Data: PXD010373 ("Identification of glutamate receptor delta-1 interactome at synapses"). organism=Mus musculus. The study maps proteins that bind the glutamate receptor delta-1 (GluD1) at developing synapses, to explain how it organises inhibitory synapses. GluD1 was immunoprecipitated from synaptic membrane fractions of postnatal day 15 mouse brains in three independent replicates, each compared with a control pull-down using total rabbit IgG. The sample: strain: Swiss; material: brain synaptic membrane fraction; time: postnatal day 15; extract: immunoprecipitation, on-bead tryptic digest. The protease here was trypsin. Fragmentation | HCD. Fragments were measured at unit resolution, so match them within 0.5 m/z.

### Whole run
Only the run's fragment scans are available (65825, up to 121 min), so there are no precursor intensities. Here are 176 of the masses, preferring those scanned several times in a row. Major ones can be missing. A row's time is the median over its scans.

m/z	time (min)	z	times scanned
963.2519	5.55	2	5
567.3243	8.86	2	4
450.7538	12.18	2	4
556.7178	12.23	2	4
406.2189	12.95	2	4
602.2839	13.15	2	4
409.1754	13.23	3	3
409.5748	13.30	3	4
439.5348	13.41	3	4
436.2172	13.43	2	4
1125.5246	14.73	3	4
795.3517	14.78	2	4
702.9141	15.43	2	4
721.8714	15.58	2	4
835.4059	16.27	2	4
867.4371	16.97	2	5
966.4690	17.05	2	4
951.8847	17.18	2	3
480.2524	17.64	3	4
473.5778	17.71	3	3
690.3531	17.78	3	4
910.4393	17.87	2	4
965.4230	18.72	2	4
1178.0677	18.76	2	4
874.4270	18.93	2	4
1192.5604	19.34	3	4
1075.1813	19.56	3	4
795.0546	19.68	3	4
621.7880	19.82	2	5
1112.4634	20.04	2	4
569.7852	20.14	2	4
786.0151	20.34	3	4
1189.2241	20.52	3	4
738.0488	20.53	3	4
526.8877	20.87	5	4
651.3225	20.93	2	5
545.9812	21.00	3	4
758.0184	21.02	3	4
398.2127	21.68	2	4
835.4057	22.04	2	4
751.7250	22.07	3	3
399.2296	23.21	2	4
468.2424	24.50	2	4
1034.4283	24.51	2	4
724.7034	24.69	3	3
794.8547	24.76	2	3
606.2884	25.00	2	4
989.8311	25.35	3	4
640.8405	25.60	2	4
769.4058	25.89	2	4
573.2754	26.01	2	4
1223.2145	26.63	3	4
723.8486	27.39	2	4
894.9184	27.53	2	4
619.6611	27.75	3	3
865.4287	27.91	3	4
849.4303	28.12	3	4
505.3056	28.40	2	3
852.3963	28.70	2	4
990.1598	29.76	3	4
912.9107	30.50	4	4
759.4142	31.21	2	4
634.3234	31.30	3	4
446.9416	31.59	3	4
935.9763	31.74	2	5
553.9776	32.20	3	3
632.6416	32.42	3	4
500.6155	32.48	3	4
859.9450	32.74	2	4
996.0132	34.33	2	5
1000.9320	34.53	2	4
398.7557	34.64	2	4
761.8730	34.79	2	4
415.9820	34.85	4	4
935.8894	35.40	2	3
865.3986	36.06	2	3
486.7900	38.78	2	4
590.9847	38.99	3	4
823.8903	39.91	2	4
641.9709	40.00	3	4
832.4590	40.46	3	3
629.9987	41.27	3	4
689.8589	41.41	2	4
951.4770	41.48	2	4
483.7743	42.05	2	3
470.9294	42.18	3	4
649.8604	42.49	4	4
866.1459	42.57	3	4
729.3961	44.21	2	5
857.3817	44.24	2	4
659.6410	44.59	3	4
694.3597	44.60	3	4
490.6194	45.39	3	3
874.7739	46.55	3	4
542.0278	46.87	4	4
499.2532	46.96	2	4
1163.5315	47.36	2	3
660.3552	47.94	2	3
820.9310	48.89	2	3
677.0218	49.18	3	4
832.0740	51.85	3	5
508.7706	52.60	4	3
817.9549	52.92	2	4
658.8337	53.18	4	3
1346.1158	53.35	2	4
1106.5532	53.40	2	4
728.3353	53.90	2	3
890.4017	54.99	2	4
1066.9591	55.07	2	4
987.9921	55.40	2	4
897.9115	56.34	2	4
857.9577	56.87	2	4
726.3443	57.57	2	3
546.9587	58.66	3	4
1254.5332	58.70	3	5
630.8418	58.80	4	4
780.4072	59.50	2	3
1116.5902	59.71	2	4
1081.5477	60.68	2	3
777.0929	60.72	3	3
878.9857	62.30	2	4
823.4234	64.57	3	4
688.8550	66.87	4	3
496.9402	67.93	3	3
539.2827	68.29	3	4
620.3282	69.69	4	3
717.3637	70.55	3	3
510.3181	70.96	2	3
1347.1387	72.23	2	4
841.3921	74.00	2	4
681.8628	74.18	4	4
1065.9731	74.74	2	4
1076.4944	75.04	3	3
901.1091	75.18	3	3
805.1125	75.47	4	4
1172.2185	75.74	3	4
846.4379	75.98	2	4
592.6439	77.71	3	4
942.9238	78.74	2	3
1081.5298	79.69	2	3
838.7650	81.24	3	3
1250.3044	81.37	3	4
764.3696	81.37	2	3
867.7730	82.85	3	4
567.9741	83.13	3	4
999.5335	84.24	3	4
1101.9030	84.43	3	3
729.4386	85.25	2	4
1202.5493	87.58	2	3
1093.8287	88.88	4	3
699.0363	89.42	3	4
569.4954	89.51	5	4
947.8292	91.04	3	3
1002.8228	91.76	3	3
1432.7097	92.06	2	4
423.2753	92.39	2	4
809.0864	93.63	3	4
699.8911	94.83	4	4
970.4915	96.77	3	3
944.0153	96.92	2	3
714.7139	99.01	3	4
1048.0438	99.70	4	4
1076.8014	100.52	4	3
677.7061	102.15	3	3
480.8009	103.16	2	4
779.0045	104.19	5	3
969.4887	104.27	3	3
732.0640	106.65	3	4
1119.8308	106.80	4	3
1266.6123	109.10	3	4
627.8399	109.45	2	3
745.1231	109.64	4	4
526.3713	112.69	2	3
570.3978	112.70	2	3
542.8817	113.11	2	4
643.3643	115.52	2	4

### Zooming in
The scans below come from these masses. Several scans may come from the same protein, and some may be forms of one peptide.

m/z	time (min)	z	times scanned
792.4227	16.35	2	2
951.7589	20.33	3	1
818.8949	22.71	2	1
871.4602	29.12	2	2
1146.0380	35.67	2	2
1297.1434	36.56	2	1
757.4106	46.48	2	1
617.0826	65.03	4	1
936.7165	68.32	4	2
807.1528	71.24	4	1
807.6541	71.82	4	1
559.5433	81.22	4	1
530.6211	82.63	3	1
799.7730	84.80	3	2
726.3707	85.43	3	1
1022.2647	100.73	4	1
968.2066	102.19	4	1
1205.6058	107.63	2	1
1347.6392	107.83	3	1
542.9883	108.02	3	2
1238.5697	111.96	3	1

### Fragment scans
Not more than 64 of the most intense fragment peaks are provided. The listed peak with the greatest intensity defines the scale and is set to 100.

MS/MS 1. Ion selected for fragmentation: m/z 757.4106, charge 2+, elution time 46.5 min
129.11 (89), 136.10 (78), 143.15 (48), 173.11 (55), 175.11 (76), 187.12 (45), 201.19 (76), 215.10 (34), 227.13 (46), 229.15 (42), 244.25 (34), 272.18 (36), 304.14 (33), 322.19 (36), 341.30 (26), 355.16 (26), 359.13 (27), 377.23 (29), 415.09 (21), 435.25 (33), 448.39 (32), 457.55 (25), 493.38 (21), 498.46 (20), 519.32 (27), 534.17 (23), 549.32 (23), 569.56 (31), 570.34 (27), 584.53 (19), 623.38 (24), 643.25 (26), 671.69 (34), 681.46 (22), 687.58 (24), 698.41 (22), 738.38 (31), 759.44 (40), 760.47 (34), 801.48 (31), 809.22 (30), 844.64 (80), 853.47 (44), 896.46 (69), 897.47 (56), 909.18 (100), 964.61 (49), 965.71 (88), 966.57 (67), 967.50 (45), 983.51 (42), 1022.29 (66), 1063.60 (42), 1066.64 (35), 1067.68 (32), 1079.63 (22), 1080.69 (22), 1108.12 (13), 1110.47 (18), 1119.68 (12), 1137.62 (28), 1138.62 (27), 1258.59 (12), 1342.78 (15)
Marked peaks:
| m/z | ion |
|---|---|
| 175.11 | y1 |
| 304.14 | y2 |
| 759.44 | y6 |
| 896.46 | y7 |
| 498.46 | y8 2+ |
| 1066.64 | y9 |
| 1137.62 | y10 |
| 569.56 | y10 2+ |
| 671.69 | y12 2+ |
| 173.11 | b2 |
| 377.23 | b4 |
| 519.32 | b6 |
| 1119.68 | y10-H2O |
| 359.13 | b4-H2O |
Shortlist:
1) ATGFAAVHQLLTER, 99%

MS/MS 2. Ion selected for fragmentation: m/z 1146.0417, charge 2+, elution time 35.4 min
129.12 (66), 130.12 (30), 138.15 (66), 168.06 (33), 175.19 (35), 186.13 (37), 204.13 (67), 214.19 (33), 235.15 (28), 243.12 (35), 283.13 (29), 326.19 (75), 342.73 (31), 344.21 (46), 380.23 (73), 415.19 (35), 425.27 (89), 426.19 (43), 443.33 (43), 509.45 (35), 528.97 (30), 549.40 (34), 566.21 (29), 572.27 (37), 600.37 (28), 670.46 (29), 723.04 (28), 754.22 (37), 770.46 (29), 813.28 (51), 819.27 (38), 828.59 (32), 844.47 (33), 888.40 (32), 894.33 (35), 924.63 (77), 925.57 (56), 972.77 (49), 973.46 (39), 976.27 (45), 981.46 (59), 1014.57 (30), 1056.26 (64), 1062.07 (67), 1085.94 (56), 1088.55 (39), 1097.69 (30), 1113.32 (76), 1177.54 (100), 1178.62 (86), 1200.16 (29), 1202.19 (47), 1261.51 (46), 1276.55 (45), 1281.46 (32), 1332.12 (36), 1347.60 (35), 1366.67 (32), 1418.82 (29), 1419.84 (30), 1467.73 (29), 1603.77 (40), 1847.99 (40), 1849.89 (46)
Marked peaks:
| m/z | ion |
|---|---|
| 976.27 | y12 |
| 1177.54 | y15 |
| 1276.55 | y16 |
| 1347.60 | y17 |
| 1418.82 | y18 |
| 1603.77 | y21 |
| 1847.99 | y23 |
| 924.63 | y23 2+ |
| 129.12 | b2 |
| 243.12 | b3 |
| 344.21 | b4 |
| 443.33 | b5 |
| 1014.57 | b12 |
| 326.19 | b4-H2O |
| 425.27 | b5-H2O |
| 670.46 | b7-NH3 |
| 1467.73 | b19-H2O |
| 1178.62 | y15 M+1 |
| 1419.84 | y18 M+1 |
Shortlist:
1) AGNTVPFGAGAAVGGSGGGGGGGSEDVK selected as M+1, 90%

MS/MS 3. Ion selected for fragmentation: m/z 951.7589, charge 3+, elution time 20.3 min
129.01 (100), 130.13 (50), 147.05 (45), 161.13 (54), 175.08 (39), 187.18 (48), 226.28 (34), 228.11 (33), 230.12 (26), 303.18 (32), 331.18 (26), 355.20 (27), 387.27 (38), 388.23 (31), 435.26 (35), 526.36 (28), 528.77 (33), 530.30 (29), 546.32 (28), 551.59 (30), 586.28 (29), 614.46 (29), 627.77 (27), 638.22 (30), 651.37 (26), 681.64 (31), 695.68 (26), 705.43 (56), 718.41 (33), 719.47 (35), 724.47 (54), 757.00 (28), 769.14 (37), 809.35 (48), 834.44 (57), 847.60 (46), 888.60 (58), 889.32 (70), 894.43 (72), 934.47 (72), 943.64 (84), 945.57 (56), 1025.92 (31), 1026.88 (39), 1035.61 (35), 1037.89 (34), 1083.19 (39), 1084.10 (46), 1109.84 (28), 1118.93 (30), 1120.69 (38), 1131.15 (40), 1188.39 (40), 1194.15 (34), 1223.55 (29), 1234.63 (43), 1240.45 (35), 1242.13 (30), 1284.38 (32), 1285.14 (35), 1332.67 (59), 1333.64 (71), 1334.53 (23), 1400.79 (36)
Marked peaks:
| m/z | ion |
|---|---|
| 147.05 | y1 |
| 705.43 | y6 |
| 834.44 | y7 |
| 1234.63 | y11 |
| 847.60 | y15 2+ |
| 627.77 | y17 3+ |
| 1025.92 | y19 2+ |
| 1083.19 | y20 2+ |
| 1240.45 | y23 2+ |
| 1284.38 | y24 2+ |
| 1332.67 | y25 2+ |
| 681.64 | b14 2+ |
| 355.20 | b4-H2O |
| 161.13 | a2 |
| 945.57 | p-H2O 3+ |
Shortlist:
1) TSPSSDINGNSVSDEQDEGVESDDLKK selected as M+1, 90%

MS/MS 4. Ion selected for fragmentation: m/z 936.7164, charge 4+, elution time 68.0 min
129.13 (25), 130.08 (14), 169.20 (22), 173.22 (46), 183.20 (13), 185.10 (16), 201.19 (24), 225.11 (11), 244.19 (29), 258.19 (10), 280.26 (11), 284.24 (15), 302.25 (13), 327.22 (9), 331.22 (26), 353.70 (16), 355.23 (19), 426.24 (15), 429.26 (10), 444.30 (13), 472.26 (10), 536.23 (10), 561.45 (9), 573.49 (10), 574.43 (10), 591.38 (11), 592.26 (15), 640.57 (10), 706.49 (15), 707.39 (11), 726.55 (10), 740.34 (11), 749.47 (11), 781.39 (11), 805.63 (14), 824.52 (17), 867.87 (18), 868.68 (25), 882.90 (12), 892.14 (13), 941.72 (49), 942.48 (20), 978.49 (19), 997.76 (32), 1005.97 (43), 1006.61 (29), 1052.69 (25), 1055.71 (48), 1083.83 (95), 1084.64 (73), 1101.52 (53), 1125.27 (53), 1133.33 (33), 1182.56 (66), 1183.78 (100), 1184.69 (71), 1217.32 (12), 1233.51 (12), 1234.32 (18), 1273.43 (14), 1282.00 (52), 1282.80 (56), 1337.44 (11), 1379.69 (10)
Marked peaks:
| m/z | ion |
|---|---|
| 244.19 | y2 |
| 331.22 | y3 |
| 280.26 | y5 2+ |
| 824.52 | y15 2+ |
| 941.72 | y17 2+ |
| 1083.83 | y20 2+ |
| 1133.33 | y21 2+ |
| 1183.78 | y22 2+ |
| 1233.51 | y23 2+ |
| 1282.00 | y24 2+ |
| 997.76 | y28 3+ |
| 201.19 | b2 |
| 302.25 | b3 |
| 444.30 | b5 |
| 591.38 | b6 |
| 1182.56 | b11 |
| 640.57 | b12 2+ |
| 740.34 | b14 2+ |
| 129.13 | y1-H2O |
| 429.26 | y4-NH3 |
| 183.20 | b2-H2O |
| 284.24 | b3-H2O |
| 355.23 | b4-H2O |
| 426.24 | b5-H2O |
| 1234.32 | b24-H2O 2+ |
| 173.22 | a2 |
| 867.87 | b17 2+ or y16 2+ |
| 1005.97 | y18 2+ or b19 2+ |
Shortlist:
1) SLTAAFYGDKQPVTVGVQFSSDVSRSDENVLDSPK, 99%

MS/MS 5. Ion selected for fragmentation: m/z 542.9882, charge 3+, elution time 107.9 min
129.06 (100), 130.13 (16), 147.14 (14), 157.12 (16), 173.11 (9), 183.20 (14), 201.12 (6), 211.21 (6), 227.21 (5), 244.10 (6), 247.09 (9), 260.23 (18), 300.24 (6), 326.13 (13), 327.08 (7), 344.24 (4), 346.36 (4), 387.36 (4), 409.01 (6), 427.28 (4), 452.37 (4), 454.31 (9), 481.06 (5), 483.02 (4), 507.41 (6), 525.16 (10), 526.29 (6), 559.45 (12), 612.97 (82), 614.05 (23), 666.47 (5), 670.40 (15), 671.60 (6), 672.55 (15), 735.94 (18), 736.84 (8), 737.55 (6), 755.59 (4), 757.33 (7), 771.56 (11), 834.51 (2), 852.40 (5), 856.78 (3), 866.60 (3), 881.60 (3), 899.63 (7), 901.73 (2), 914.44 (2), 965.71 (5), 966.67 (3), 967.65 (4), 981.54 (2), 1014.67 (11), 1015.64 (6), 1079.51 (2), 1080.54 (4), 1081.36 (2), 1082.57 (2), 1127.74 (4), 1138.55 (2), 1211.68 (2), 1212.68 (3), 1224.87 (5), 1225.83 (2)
Marked peaks:
| m/z | ion |
|---|---|
| 147.14 | y1 |
| 260.23 | y2 |
| 559.45 | y5 |
| 672.55 | y6 |
| 771.56 | y7 |
| 899.63 | y8 |
| 1014.67 | y9 |
| 1127.74 | y10 |
| 1224.87 | y11 |
| 612.97 | y11 2+ |
| 670.40 | y12 2+ |
| 735.94 | y13 2+ |
| 157.12 | b2 |
| 454.31 | y4-H2O |
| 881.60 | y8-H2O |
| 1138.55 | b11-NH3 |
| 129.06 | a2 or y1-H2O |
| 1015.64 | y9 M+1 |
| 1225.83 | y11 M+1 |
Shortlist:
1) GVMDPLDKVLSVLIK, 99%

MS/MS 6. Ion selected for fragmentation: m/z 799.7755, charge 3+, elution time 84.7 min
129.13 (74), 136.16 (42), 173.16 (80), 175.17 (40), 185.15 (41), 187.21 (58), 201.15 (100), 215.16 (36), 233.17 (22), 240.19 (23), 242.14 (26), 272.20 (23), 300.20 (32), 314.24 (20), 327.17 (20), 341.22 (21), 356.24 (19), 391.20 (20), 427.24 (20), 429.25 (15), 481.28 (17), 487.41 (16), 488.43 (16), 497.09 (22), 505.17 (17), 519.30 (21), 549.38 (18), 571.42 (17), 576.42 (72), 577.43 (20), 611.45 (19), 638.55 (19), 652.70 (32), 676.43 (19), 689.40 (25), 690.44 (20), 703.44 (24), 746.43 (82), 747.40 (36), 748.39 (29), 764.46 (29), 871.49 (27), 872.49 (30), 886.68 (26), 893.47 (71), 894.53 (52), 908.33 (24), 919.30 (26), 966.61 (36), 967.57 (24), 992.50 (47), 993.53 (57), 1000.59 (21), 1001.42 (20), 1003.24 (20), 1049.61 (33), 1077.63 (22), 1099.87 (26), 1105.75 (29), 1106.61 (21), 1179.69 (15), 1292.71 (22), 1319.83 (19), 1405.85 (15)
Marked peaks:
| m/z | ion |
|---|---|
| 175.17 | y1 |
| 519.30 | y4 |
| 576.42 | y5 |
| 689.40 | y6 |
| 746.43 | y7 |
| 893.47 | y8 |
| 992.50 | y9 |
| 497.09 | y9 2+ |
| 1105.75 | y10 |
| 1319.83 | y12 |
| 1049.61 | y19 2+ |
| 201.15 | b2 |
| 300.20 | b3 |
| 488.43 | b5 |
| 1179.69 | b11 |
| 1292.71 | b12 |
| 1405.85 | b13 |
| 703.44 | b13 2+ |
| 173.16 | a2 |
| 272.20 | a3 or y2-NH3 |
| 577.43 | y5 M+1 |
| 747.40 | y7 M+1 |
| 894.53 | y8 M+1 |
| 1106.61 | y10 M+1 |
Shortlist:
1) SLVTSEPQHVTLIVFGIGMVNR, 90%

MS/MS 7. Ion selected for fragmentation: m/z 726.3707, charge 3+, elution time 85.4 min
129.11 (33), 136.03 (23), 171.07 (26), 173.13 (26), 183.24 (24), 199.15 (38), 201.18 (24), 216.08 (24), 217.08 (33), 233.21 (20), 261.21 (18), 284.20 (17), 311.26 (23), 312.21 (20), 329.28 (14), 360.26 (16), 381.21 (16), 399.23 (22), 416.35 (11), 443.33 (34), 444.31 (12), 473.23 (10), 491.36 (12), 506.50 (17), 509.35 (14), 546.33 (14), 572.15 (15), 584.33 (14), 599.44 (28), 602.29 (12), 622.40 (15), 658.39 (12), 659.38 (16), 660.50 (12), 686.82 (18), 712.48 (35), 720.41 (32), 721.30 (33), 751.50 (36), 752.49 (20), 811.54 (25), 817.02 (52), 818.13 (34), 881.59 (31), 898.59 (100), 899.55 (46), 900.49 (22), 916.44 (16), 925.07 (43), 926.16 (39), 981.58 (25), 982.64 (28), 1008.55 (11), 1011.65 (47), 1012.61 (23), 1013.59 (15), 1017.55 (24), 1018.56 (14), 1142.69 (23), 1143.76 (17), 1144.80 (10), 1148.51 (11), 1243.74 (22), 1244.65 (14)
Marked peaks:
| m/z | ion |
|---|---|
| 443.33 | y4 |
| 599.44 | y5 |
| 712.48 | y6 |
| 811.54 | y7 |
| 898.59 | y8 |
| 1011.65 | y9 |
| 506.50 | y9 2+ |
| 1142.69 | y10 |
| 572.15 | y10 2+ |
| 1243.74 | y11 |
| 622.40 | y11 2+ |
| 686.82 | y12 2+ |
| 751.50 | y13 2+ |
| 817.02 | y14 2+ |
| 881.59 | y15 2+ |
| 925.07 | y16 2+ |
| 981.58 | y17 2+ |
| 216.08 | b2 |
| 329.28 | b3 |
| 416.35 | b4 |
| 129.11 | y1-H2O |
| 311.26 | b3-H2O |
| 399.23 | b4-NH3 |
| 658.39 | b6-H2O |
| 659.38 | b6-NH3 |
| 509.35 | b9-H2O 2+ |
| 1148.51 | b10-H2O |
| 916.44 | b8-H2O or b16 2+ |
| 720.41 | p-H2O 3+ |
| 444.31 | y4 M+1 |
| 899.55 | y8 M+1 |
| 1012.61 | y9 M+1 |
| 1143.76 | y10 M+1 |
| 1244.65 | y11 M+1 |
Shortlist:
1) QSLSEMEETMLSVLRPAQK, 99%

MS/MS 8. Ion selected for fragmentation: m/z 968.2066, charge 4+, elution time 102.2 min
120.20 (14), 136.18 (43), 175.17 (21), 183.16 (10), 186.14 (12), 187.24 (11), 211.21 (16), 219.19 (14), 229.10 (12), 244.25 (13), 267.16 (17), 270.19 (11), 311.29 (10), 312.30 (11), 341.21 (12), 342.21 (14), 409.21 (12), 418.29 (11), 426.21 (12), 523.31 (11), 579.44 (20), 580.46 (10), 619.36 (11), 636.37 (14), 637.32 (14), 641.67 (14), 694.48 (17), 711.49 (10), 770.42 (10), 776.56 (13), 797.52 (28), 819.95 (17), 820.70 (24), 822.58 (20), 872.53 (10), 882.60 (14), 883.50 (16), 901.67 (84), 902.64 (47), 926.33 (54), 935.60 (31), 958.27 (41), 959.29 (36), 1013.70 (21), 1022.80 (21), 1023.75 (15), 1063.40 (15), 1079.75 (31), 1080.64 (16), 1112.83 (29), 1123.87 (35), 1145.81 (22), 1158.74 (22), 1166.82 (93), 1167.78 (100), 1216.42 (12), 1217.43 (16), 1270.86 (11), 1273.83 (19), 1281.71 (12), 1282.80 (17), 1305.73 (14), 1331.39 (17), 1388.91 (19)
Marked peaks:
| m/z | ion |
|---|---|
| 175.17 | y1 |
| 579.44 | y4 |
| 694.48 | y5 |
| 822.58 | y6 |
| 935.60 | y7 |
| 1305.73 | y10 |
| 776.56 | y12 2+ |
| 819.95 | y13 2+ |
| 901.67 | y14 2+ |
| 958.27 | y15 2+ |
| 1022.80 | y16 2+ |
| 1079.75 | y17 2+ |
| 1166.82 | y19 2+ |
| 1216.42 | y20 2+ |
| 409.21 | b3 |
| 523.31 | b4 |
| 636.37 | b5 |
| 1063.40 | b8 |
| 1013.70 | y16-H2O 2+ |
| 619.36 | b5-NH3 |
| 883.50 | b7-NH3 |
| 267.16 | a2 |
| 120.20 | imm(F) |
| 136.18 | imm(Y) |
Shortlist:
1) YMNNITYYFDNVSSNEIYSMDQELLKDYIKR, 99%

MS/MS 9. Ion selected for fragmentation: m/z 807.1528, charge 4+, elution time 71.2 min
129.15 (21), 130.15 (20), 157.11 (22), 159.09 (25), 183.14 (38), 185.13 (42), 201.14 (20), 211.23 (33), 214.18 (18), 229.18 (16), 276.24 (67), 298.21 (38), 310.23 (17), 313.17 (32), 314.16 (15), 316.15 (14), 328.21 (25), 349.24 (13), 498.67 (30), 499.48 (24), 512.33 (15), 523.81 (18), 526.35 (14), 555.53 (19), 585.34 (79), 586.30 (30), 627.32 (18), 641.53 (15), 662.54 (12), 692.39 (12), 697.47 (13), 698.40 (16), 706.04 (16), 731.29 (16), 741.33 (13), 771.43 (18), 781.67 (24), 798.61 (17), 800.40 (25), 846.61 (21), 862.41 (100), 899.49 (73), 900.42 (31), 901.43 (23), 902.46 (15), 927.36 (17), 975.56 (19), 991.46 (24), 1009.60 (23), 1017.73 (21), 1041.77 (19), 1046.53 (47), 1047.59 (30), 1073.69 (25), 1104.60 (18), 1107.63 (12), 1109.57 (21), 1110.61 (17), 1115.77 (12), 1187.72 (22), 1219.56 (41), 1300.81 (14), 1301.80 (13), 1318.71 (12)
Marked peaks:
| m/z | ion |
|---|---|
| 276.24 | y2 |
| 585.34 | y5 |
| 698.40 | y6 |
| 1046.53 | y9 |
| 523.81 | y9 2+ |
| 781.67 | y13 2+ |
| 1009.60 | y17 2+ |
| 1115.77 | y19 2+ |
| 129.15 | b2 |
| 800.40 | b8 |
| 899.49 | b9 |
| 1109.57 | b11 |
| 555.53 | b11 2+ |
| 157.11 | y1-H2O |
| 159.09 | imm(W) |
| 586.30 | y5 M+1 |
| 900.42 | b9 M+1 |
| 1047.59 | y9 M+1 |
| 1110.61 | b11 M+1 |
Shortlist:
1) AGMGAHFQVPIVNNVEWETVPNHLPPDTR, 90%

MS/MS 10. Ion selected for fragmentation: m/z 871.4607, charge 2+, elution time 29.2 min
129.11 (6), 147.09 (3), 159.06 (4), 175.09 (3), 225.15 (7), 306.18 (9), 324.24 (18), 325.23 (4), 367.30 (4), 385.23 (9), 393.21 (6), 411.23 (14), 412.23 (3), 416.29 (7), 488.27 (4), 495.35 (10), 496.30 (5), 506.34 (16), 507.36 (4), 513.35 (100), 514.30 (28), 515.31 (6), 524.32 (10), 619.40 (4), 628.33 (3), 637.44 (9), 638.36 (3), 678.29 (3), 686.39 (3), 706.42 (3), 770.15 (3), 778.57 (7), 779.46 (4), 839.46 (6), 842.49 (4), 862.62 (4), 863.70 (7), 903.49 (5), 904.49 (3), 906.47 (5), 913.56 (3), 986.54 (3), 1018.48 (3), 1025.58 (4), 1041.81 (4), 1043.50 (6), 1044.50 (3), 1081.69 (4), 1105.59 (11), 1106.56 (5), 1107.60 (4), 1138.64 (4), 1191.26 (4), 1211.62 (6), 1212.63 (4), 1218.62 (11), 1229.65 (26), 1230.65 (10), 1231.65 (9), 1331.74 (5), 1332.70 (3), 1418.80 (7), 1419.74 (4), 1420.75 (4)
Marked peaks:
| m/z | ion |
|---|---|
| 147.09 | y1 |
| 416.29 | y4 |
| 513.35 | y5 |
| 628.33 | y6 |
| 903.49 | y8 |
| 1018.48 | y9 |
| 1105.59 | y10 |
| 1218.62 | y11 |
| 1331.74 | y12 |
| 1418.80 | y13 |
| 778.57 | y14 2+ |
| 324.24 | b3 |
| 411.23 | b4 |
| 524.32 | b5 |
| 637.44 | b6 |
| 839.46 | b8 |
| 986.54 | b9 |
| 1229.65 | b11 |
| 129.11 | y1-H2O |
| 495.35 | y5-H2O |
| 306.18 | b3-H2O |
| 393.21 | b4-H2O |
| 506.34 | b5-H2O |
| 619.40 | b6-H2O |
| 706.42 | b7-H2O |
| 1211.62 | b11-H2O |
| 159.06 | a2 |
| 862.62 | p-H2O 2+ |
| 412.23 | b4 M+1 |
| 507.36 | b5-H2O M+1 |
| 514.30 | y5 M+1 |
| 638.36 | b6 M+1 |
| 904.49 | y8 M+1 |
| 1106.56 | y10 M+1 |
| 1230.65 | b11 M+1 |
| 1332.70 | y12 M+1 |
| 1419.74 | y13 M+1 |
Shortlist:
1) SVHSLISDFKDPPTAK, 99%

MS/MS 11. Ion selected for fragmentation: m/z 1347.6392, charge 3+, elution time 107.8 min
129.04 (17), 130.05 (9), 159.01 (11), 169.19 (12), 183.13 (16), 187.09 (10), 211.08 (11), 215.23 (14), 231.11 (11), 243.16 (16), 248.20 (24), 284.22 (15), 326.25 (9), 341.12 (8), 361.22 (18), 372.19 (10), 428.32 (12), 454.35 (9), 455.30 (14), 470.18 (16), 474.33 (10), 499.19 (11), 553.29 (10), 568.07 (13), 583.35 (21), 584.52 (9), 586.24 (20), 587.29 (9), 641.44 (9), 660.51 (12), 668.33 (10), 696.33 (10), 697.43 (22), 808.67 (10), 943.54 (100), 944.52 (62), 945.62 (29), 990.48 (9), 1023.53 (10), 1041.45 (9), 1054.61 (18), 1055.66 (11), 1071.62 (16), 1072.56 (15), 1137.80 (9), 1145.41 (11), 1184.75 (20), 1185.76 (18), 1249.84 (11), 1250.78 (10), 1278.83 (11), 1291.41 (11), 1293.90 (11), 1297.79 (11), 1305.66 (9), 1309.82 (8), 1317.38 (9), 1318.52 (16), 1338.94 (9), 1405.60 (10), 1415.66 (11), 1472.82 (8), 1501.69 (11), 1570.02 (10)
Marked peaks:
| m/z | ion |
|---|---|
| 248.20 | y2 |
| 361.22 | y3 |
| 474.33 | y4 |
| 660.51 | y5 |
| 943.54 | y8 |
| 1071.62 | y9 |
| 1184.75 | y10 |
| 1297.79 | y11 |
| 1570.02 | y14 |
| 243.16 | b2 |
| 372.19 | b3 |
| 586.24 | b5 |
| 1054.61 | y9-NH3 |
| 1405.60 | b14-H2O |
| 215.23 | a2 |
| 159.01 | imm(W) |
| 587.29 | b5 M+1 |
| 1055.66 | y9-NH3 M+1 |
| 1185.76 | y10 M+1 |
Shortlist:
1) LEELTPSSSSAFSSTSAESDMYYGQSLLQPGEWIITK selected as M+1, 90%

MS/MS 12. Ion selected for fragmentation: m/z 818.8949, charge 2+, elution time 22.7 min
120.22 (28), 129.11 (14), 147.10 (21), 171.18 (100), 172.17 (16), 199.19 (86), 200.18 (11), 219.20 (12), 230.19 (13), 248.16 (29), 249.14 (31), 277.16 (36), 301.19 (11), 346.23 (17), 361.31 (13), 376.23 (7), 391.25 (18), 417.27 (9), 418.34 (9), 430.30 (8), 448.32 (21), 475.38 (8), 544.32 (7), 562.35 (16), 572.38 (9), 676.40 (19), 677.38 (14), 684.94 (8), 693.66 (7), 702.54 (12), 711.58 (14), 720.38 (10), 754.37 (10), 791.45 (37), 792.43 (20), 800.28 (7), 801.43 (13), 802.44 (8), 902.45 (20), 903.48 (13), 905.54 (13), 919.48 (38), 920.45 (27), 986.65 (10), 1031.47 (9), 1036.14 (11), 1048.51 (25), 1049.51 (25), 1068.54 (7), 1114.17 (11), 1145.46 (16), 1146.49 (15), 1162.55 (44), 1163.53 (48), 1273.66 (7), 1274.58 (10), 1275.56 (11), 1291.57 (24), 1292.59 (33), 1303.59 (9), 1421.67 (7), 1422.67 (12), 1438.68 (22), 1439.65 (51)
Marked peaks:
| m/z | ion |
|---|---|
| 147.10 | y1 |
| 248.16 | y2 |
| 361.31 | y3 |
| 448.32 | y4 |
| 562.35 | y5 |
| 676.40 | y6 |
| 791.45 | y7 |
| 919.48 | y8 |
| 1048.51 | y9 |
| 1162.55 | y10 |
| 1291.57 | y11 |
| 1438.68 | y12 |
| 199.19 | b2 |
| 346.23 | b3 |
| 475.38 | b4 |
| 129.11 | y1-H2O |
| 230.19 | y2-H2O |
| 430.30 | y4-H2O |
| 544.32 | y5-H2O |
| 902.45 | y8-NH3 |
| 1031.47 | y9-NH3 |
| 1273.66 | y11-H2O |
| 1274.58 | y11-NH3 |
| 1421.67 | y12-NH3 |
| 572.38 | b5-NH3 |
| 171.18 | a2 |
| 120.22 | imm(F) |
| 792.43 | y7 M+1 |
| 903.48 | y8-NH3 M+1 |
| 920.45 | y8 M+1 |
Shortlist:
1) VVFENEQDNNSLTK, 99%

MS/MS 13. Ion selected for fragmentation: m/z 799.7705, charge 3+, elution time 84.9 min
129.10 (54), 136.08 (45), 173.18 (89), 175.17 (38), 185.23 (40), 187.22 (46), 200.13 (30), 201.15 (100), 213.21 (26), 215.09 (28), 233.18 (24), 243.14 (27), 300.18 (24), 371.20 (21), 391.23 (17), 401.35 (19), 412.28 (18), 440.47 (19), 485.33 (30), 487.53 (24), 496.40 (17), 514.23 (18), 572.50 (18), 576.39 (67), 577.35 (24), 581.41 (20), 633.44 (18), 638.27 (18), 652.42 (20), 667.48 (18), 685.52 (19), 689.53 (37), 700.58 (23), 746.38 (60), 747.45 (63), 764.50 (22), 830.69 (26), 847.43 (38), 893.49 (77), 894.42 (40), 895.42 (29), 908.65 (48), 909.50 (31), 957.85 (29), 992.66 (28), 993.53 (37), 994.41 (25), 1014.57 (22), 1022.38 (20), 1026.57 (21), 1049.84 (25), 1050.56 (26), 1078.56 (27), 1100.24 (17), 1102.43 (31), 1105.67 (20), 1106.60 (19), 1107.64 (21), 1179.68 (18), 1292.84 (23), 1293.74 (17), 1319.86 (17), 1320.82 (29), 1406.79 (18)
The same precursor as scan 6 and at about the same time. Recurring here: that scan's y5, y6, y7, y8, y9, y10, y12 and y19 2+.
Marked peaks:
| m/z | ion |
|---|---|
| 175.17 | y1 |
| 576.39 | y5 |
| 689.53 | y6 |
| 746.38 | y7 |
| 893.49 | y8 |
| 992.66 | y9 |
| 1105.67 | y10 |
| 1319.86 | y12 |
| 1049.84 | y19 2+ |
| 201.15 | b2 |
| 300.18 | b3 |
| 401.35 | b4 |
| 1078.56 | b10 |
| 1179.68 | b11 |
| 1292.84 | b12 |
| 371.20 | y3-NH3 |
| 581.41 | b11-H2O 2+ |
| 173.18 | a2 |
| 1050.56 | a10 |
| 577.35 | y5 M+1 |
| 894.42 | y8 M+1 |
| 1293.74 | b12 M+1 |
Shortlist:
1) SLVTSEPQHVTLIVFGIGMVNR, 99%

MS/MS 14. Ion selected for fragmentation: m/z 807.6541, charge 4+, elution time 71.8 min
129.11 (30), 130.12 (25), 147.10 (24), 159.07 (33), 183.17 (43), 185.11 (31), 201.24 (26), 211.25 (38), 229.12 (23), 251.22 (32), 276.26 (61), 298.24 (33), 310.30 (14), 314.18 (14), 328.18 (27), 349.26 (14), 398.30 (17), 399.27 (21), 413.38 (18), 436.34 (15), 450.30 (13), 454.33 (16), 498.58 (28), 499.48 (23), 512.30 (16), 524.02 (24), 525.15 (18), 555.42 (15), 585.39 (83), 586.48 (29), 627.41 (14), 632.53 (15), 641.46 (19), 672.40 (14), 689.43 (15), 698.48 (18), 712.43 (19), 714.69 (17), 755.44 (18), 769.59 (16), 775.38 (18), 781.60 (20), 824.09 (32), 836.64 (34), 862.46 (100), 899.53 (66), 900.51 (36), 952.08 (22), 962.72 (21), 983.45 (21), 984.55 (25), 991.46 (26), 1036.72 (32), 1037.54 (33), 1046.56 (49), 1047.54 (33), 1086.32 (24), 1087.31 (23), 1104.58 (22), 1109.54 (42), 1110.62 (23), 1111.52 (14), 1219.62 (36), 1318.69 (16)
Marked peaks:
| m/z | ion |
|---|---|
| 276.26 | y2 |
| 585.39 | y5 |
| 698.48 | y6 |
| 1046.56 | y9 |
| 524.02 | y9 2+ |
| 781.60 | y13 2+ |
| 129.11 | b2 |
| 672.40 | b7 |
| 899.53 | b9 |
| 450.30 | b9 2+ |
| 1109.54 | b11 |
| 555.42 | b11 2+ |
| 984.55 | b27 3+ |
| 824.09 | b16-H2O 2+ |
| 159.07 | imm(W) |
| 586.48 | y5 M+1 |
| 900.51 | b9 M+1 |
| 1047.54 | y9 M+1 |
| 1110.62 | b11 M+1 |
Shortlist:
1) AGMGAHFQVPIVNNVEWETVPNHLPPDTR selected as M+2, 90%

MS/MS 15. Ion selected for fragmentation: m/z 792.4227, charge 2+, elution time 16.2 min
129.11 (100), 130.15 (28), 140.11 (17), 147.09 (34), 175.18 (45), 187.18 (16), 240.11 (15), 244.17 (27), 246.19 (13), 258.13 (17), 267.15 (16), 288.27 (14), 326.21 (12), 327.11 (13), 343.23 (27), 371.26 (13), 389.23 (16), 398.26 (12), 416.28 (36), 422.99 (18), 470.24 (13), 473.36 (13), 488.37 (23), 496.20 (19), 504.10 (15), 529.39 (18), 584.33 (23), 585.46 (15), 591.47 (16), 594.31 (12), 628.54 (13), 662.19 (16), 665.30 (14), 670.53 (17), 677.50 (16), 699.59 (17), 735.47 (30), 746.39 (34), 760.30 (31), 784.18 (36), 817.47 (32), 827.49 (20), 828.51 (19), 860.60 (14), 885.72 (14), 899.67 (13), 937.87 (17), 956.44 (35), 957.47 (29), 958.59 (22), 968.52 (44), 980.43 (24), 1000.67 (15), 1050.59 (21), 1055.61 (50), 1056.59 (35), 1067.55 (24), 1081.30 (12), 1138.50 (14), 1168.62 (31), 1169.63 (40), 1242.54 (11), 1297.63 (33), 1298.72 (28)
Marked peaks:
| m/z | ion |
|---|---|
| 175.18 | y1 |
| 246.19 | y2 |
| 343.23 | y3 |
| 584.33 | y5 |
| 827.49 | y7 |
| 956.44 | y8 |
| 1055.61 | y9 |
| 1168.62 | y10 |
| 1297.63 | y11 |
| 416.28 | b4 |
| 529.39 | b5 |
| 326.21 | y3-NH3 |
| 398.26 | b4-H2O |
| 1056.59 | y9 M+1 |
| 1298.72 | y11 M+1 |
Shortlist:
1) SAKELVEQDIQPAR, 99%

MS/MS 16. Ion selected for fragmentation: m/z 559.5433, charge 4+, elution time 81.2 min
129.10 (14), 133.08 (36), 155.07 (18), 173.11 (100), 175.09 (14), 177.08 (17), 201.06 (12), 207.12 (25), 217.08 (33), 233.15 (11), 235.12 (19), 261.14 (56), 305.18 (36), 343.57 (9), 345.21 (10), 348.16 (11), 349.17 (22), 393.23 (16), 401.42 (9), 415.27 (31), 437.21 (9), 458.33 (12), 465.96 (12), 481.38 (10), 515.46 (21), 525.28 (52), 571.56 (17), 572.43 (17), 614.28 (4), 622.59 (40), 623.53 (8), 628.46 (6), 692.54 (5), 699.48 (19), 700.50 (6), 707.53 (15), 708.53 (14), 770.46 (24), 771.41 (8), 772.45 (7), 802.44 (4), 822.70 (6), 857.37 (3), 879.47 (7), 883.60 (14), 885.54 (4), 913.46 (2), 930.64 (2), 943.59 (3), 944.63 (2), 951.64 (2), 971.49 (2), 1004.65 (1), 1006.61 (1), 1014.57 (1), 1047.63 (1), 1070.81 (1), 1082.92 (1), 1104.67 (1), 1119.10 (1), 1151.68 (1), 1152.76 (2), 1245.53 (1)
Marked peaks:
| m/z | ion |
|---|---|
| 175.09 | y1 |
| 401.42 | y6 2+ |
| 930.64 | y7 |
| 515.46 | y8 2+ |
| 622.59 | y10 2+ |
| 415.27 | y10 3+ |
| 707.53 | y12 2+ |
| 822.70 | y14 2+ |
| 233.15 | b2 |
| 348.16 | b3 |
Shortlist:
1) MTDIMTEGITIVEDINKRR, 98%

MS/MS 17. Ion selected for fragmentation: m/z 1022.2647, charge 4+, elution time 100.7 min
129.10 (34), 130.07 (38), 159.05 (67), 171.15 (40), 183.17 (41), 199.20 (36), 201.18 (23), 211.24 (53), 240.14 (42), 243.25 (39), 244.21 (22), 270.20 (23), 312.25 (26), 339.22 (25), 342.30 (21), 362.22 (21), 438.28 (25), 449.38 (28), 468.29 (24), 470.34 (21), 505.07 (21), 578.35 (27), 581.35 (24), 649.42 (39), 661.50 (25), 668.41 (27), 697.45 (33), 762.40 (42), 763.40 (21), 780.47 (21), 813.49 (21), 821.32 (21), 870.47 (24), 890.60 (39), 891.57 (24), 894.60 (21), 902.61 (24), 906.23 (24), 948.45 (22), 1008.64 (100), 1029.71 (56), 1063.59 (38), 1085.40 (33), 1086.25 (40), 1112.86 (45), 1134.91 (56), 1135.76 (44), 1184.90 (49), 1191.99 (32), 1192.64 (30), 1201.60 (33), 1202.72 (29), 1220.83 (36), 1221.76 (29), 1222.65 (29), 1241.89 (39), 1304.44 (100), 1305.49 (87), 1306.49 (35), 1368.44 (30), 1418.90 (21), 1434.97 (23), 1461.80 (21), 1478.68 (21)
Marked peaks:
| m/z | ion |
|---|---|
| 362.22 | y4 |
| 449.38 | y5 |
| 578.35 | y6 |
| 649.42 | y7 |
| 762.40 | y8 |
| 890.60 | y9 |
| 1085.40 | y22 2+ |
| 1184.90 | y24 2+ |
| 1304.44 | y27 2+ |
| 1368.44 | y29 2+ |
| 1418.90 | y30 2+ |
| 1008.64 | y31 3+ |
| 243.25 | b2 |
| 342.30 | b3 |
| 470.34 | b4 |
| 948.45 | b8 |
| 1063.59 | b9 |
| 1478.68 | b13 |
| 129.10 | y1-H2O |
| 1461.80 | b13-NH3 |
| 159.05 | imm(W) |
| 763.40 | y8 M+1 |
| 891.57 | y9 M+1 |
Shortlist:
1) LEVQSYDLDWTGAPAAVVIGGETHGVSLESLQLAESTGGK selected as M+1, 85%

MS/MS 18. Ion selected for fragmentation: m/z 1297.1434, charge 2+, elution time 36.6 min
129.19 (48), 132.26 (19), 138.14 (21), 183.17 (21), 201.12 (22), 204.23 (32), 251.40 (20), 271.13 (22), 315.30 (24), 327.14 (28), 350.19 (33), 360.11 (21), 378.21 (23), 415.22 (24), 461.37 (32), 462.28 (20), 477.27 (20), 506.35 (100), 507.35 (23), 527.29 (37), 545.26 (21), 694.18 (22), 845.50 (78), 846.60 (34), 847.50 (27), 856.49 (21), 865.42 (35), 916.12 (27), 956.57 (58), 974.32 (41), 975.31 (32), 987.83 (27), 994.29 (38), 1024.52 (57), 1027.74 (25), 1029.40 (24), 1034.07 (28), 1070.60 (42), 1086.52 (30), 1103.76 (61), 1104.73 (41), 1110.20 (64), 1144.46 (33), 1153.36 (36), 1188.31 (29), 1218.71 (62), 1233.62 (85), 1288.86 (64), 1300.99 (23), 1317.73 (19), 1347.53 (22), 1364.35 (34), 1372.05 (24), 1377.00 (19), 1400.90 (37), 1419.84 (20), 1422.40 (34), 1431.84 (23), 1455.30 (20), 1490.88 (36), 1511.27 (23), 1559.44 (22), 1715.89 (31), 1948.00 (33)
Marked peaks:
| m/z | ion |
|---|---|
| 360.11 | y3 |
| 461.37 | y4 |
| 845.50 | y8 |
| 1103.76 | y10 |
| 1218.71 | y11 |
| 1317.73 | y12 |
| 1431.84 | y13 |
| 1715.89 | y17 |
| 1024.52 | y21 2+ |
| 1153.36 | y24 2+ |
| 545.26 | b6 |
| 129.19 | y1-H2O |
| 527.29 | b6-H2O |
| 974.32 | y20 2+ or y9 |
| 846.60 | y8 M+1 |
Shortlist:
1) STVSGLTSGSGGLGNVDEEPTSVTGRK selected as M+1, 90%

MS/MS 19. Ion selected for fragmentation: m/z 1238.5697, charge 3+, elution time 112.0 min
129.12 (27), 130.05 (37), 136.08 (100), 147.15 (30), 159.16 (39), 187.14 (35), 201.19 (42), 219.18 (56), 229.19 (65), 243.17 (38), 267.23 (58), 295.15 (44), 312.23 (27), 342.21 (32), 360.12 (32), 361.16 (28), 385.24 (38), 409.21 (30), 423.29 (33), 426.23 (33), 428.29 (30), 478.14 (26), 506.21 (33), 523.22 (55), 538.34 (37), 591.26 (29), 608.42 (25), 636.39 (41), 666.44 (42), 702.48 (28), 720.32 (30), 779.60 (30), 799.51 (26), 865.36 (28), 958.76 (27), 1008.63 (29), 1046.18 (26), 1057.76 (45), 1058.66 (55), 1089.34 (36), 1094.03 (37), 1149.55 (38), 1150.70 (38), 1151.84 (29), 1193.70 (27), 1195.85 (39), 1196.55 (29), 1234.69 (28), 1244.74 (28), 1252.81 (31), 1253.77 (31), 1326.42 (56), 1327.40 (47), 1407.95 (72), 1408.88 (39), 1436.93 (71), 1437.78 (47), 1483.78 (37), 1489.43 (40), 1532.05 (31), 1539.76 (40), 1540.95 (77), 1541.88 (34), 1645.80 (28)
Against scan 8, this peptide measures about 156.11 Da lighter. Recurring here: scan 8's b3, b4 and b5. Shifted by that mass: scan 8's y4 to 423.29 (y3 here), y5 to 538.34 (y4 here), y6 to 666.44 (y5 here), y7 to 779.60 (y6 here), y10 to 1149.55 (y9 here).
Marked peaks:
| m/z | ion |
|---|---|
| 147.15 | y1 |
| 423.29 | y3 |
| 538.34 | y4 |
| 666.44 | y5 |
| 779.60 | y6 |
| 1149.55 | y9 |
| 1645.80 | y13 |
| 1252.81 | y21 2+ |
| 1326.42 | y22 2+ |
| 1407.95 | y23 2+ |
| 1489.43 | y24 2+ |
| 1539.76 | y25 2+ |
| 295.15 | b2 |
| 409.21 | b3 |
| 523.22 | b4 |
| 636.39 | b5 |
| 129.12 | y1-H2O |
| 1193.70 | b9-NH3 |
| 267.23 | a2 |
| 608.42 | a5 |
| 136.08 | imm(Y) |
Shortlist:
1) YMNNITYYFDNVSSNEIYSMDQELLKDYIK, 99%

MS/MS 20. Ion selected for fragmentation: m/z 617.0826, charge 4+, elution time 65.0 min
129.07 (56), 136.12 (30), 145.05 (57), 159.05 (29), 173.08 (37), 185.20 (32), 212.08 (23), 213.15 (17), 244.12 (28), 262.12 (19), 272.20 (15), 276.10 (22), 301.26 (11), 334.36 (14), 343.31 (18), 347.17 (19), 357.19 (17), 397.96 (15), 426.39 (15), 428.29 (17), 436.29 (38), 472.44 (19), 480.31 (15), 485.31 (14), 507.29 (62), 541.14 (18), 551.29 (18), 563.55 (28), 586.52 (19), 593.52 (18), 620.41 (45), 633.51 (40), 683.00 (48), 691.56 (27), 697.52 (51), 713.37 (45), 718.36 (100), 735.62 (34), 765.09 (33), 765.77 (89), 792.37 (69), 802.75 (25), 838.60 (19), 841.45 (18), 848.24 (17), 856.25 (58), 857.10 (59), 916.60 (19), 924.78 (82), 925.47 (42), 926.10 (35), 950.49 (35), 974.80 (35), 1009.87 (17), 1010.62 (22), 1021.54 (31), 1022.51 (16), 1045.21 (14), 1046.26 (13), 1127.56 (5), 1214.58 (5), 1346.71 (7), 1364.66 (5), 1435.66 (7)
Marked peaks:
| m/z | ion |
|---|---|
| 485.31 | y4 |
| 586.52 | y5 |
| 735.62 | y12 2+ |
| 792.37 | y13 2+ |
| 856.25 | y14 2+ |
| 924.78 | y15 2+ |
| 1009.87 | y17 2+ |
| 1045.21 | y18 2+ |
| 173.08 | b2 |
| 841.45 | b15 2+ |
| 272.20 | y2-NH3 |
| 212.08 | b3-H2O |
| 145.05 | a2 |
| 159.05 | imm(W) |
Shortlist:
1) ATGFAAVHQLLTERWPTTPVNR, 99%

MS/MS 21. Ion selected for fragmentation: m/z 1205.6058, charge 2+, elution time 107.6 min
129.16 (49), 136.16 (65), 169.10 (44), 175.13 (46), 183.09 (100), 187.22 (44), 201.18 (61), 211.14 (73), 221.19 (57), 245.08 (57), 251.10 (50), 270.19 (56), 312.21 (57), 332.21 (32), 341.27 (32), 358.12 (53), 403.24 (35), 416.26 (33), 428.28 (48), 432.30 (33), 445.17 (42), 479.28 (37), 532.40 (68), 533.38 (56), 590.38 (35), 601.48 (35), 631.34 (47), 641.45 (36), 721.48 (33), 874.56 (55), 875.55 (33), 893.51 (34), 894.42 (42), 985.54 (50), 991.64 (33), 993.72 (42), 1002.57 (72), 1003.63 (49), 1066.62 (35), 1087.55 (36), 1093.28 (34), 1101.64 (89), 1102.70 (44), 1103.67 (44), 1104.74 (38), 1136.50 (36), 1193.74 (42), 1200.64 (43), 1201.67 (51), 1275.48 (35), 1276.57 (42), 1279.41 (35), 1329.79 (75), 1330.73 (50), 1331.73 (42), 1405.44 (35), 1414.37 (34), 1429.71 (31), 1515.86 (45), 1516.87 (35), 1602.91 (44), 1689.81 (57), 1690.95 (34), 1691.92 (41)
Marked peaks:
| m/z | ion |
|---|---|
| 175.13 | y1 |
| 416.26 | y3 |
| 874.56 | y7 |
| 1002.57 | y8 |
| 1101.64 | y9 |
| 1200.64 | y10 |
| 1329.79 | y11 |
| 1515.86 | y13 |
| 1602.91 | y14 |
| 1689.81 | y15 |
| 251.10 | b2 |
| 479.28 | b4 |
| 721.48 | b6 |
| 270.19 | y2-H2O |
| 875.55 | y7 M+1 |
| 1003.63 | y8 M+1 |
| 1102.70 | y9 M+1 |
| 1330.73 | y11 M+1 |
| 1516.87 | y13 M+1 |
| 1690.95 | y15 M+1 |
Shortlist:
1) YSIDEISSSVEVVQSEIEQLR, 99%

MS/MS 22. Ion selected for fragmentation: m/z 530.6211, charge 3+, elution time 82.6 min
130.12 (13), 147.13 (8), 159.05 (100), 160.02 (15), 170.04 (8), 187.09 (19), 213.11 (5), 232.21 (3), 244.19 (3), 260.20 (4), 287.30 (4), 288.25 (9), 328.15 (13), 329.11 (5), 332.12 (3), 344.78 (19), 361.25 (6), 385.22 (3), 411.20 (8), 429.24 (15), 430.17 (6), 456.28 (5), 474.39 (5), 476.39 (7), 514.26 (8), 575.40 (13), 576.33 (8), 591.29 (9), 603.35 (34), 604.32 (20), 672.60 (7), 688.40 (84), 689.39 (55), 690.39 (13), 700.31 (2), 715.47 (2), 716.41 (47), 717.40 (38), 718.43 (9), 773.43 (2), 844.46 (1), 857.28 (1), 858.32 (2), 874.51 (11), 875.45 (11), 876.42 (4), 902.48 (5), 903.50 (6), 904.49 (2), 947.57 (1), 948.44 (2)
Marked peaks:
| m/z | ion |
|---|---|
| 147.13 | y1 |
| 260.20 | y2 |
| 361.25 | y3 |
| 476.39 | y4 |
| 591.29 | y5 |
| 688.40 | y6 |
| 344.78 | y6 2+ |
| 874.51 | y7 |
| 456.28 | b3 |
| 603.35 | b4 |
| 716.41 | b5 |
| 902.48 | b6 |
| 130.12 | y1-NH3 |
| 575.40 | a4 |
| 159.05 | imm(W) |
Shortlist:
1) RLWFLWPDDTLK, 99%

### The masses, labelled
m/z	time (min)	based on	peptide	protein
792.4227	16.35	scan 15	SAKELVEQDIQPAR	Nlgn3
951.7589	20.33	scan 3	TSPSSDINGNSVSDEQDEGVESDDLKK selected as M+1	Bltp1
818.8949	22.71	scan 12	VVFENEQDNNSLTK	Bltp1
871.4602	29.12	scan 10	SVHSLISDFKDPPTAK	Stxbp1
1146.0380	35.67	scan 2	AGNTVPFGAGAAVGGSGGGGGGGSEDVK selected as M+1	Irs1
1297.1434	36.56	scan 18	STVSGLTSGSGGLGNVDEEPTSVTGRK selected as M+1	Bltp1
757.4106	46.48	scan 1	ATGFAAVHQLLTER	Bltp1
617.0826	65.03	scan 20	ATGFAAVHQLLTERWPTTPVNR	Bltp1
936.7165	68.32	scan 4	SLTAAFYGDKQPVTVGVQFSSDVSRSDENVLDSPK	Bltp1
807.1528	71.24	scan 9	AGMGAHFQVPIVNNVEWETVPNHLPPDTR	Mrm3
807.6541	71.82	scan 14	AGMGAHFQVPIVNNVEWETVPNHLPPDTR selected as M+2	Mrm3
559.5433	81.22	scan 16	MTDIMTEGITIVEDINKRR	Stxbp1
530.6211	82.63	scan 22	RLWFLWPDDTLK	Bltp1
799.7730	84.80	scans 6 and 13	SLVTSEPQHVTLIVFGIGMVNR	Bltp1
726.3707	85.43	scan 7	QSLSEMEETMLSVLRPAQK	Bltp1
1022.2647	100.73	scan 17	LEVQSYDLDWTGAPAAVVIGGETHGVSLESLQLAESTGGK selected as M+1	Mrm3
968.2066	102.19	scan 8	YMNNITYYFDNVSSNEIYSMDQELLKDYIKR	Larp1
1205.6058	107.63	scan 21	YSIDEISSSVEVVQSEIEQLR	Unc13c
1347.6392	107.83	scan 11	LEELTPSSSSAFSSTSAESDMYYGQSLLQPGEWIITK selected as M+1	Bltp1
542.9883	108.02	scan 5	GVMDPLDKVLSVLIK	Bltp1
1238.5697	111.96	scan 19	YMNNITYYFDNVSSNEIYSMDQELLKDYIK	Larp1

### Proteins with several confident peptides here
- Scans 1, 3, 4, 5, 6, 7, 11, 12, 13, 18, 20 and 22: 11 peptides of Bridge-like lipid transfer protein family member 1 (Bltp1, A2AAE1). These scans cover residues 678-696, 1108-1119, 1148-1184, 1323-1357, 1959-1985, 2745-2758, 2764-2785, 3757-3778, 4172-4198 and 4971-4985 of its 5005 residues.
- Scans 8 and 19: 2 peptides of La-related protein 1 (Larp1, Q6ZQ58). These scans cover residues 354-384 of its 1072 residues.
- Scans 9, 14 and 17: 2 peptides of rRNA methyltransferase 3, mitochondrial (Mrm3, Q5ND52). These scans cover residues 255-283 and 335-374 of its 418 residues.
- Scans 10 and 16: 2 peptides of Syntaxin-binding protein 1 (Stxbp1, O08599). These scans cover residues 47-65 and 83-98 of its 594 residues.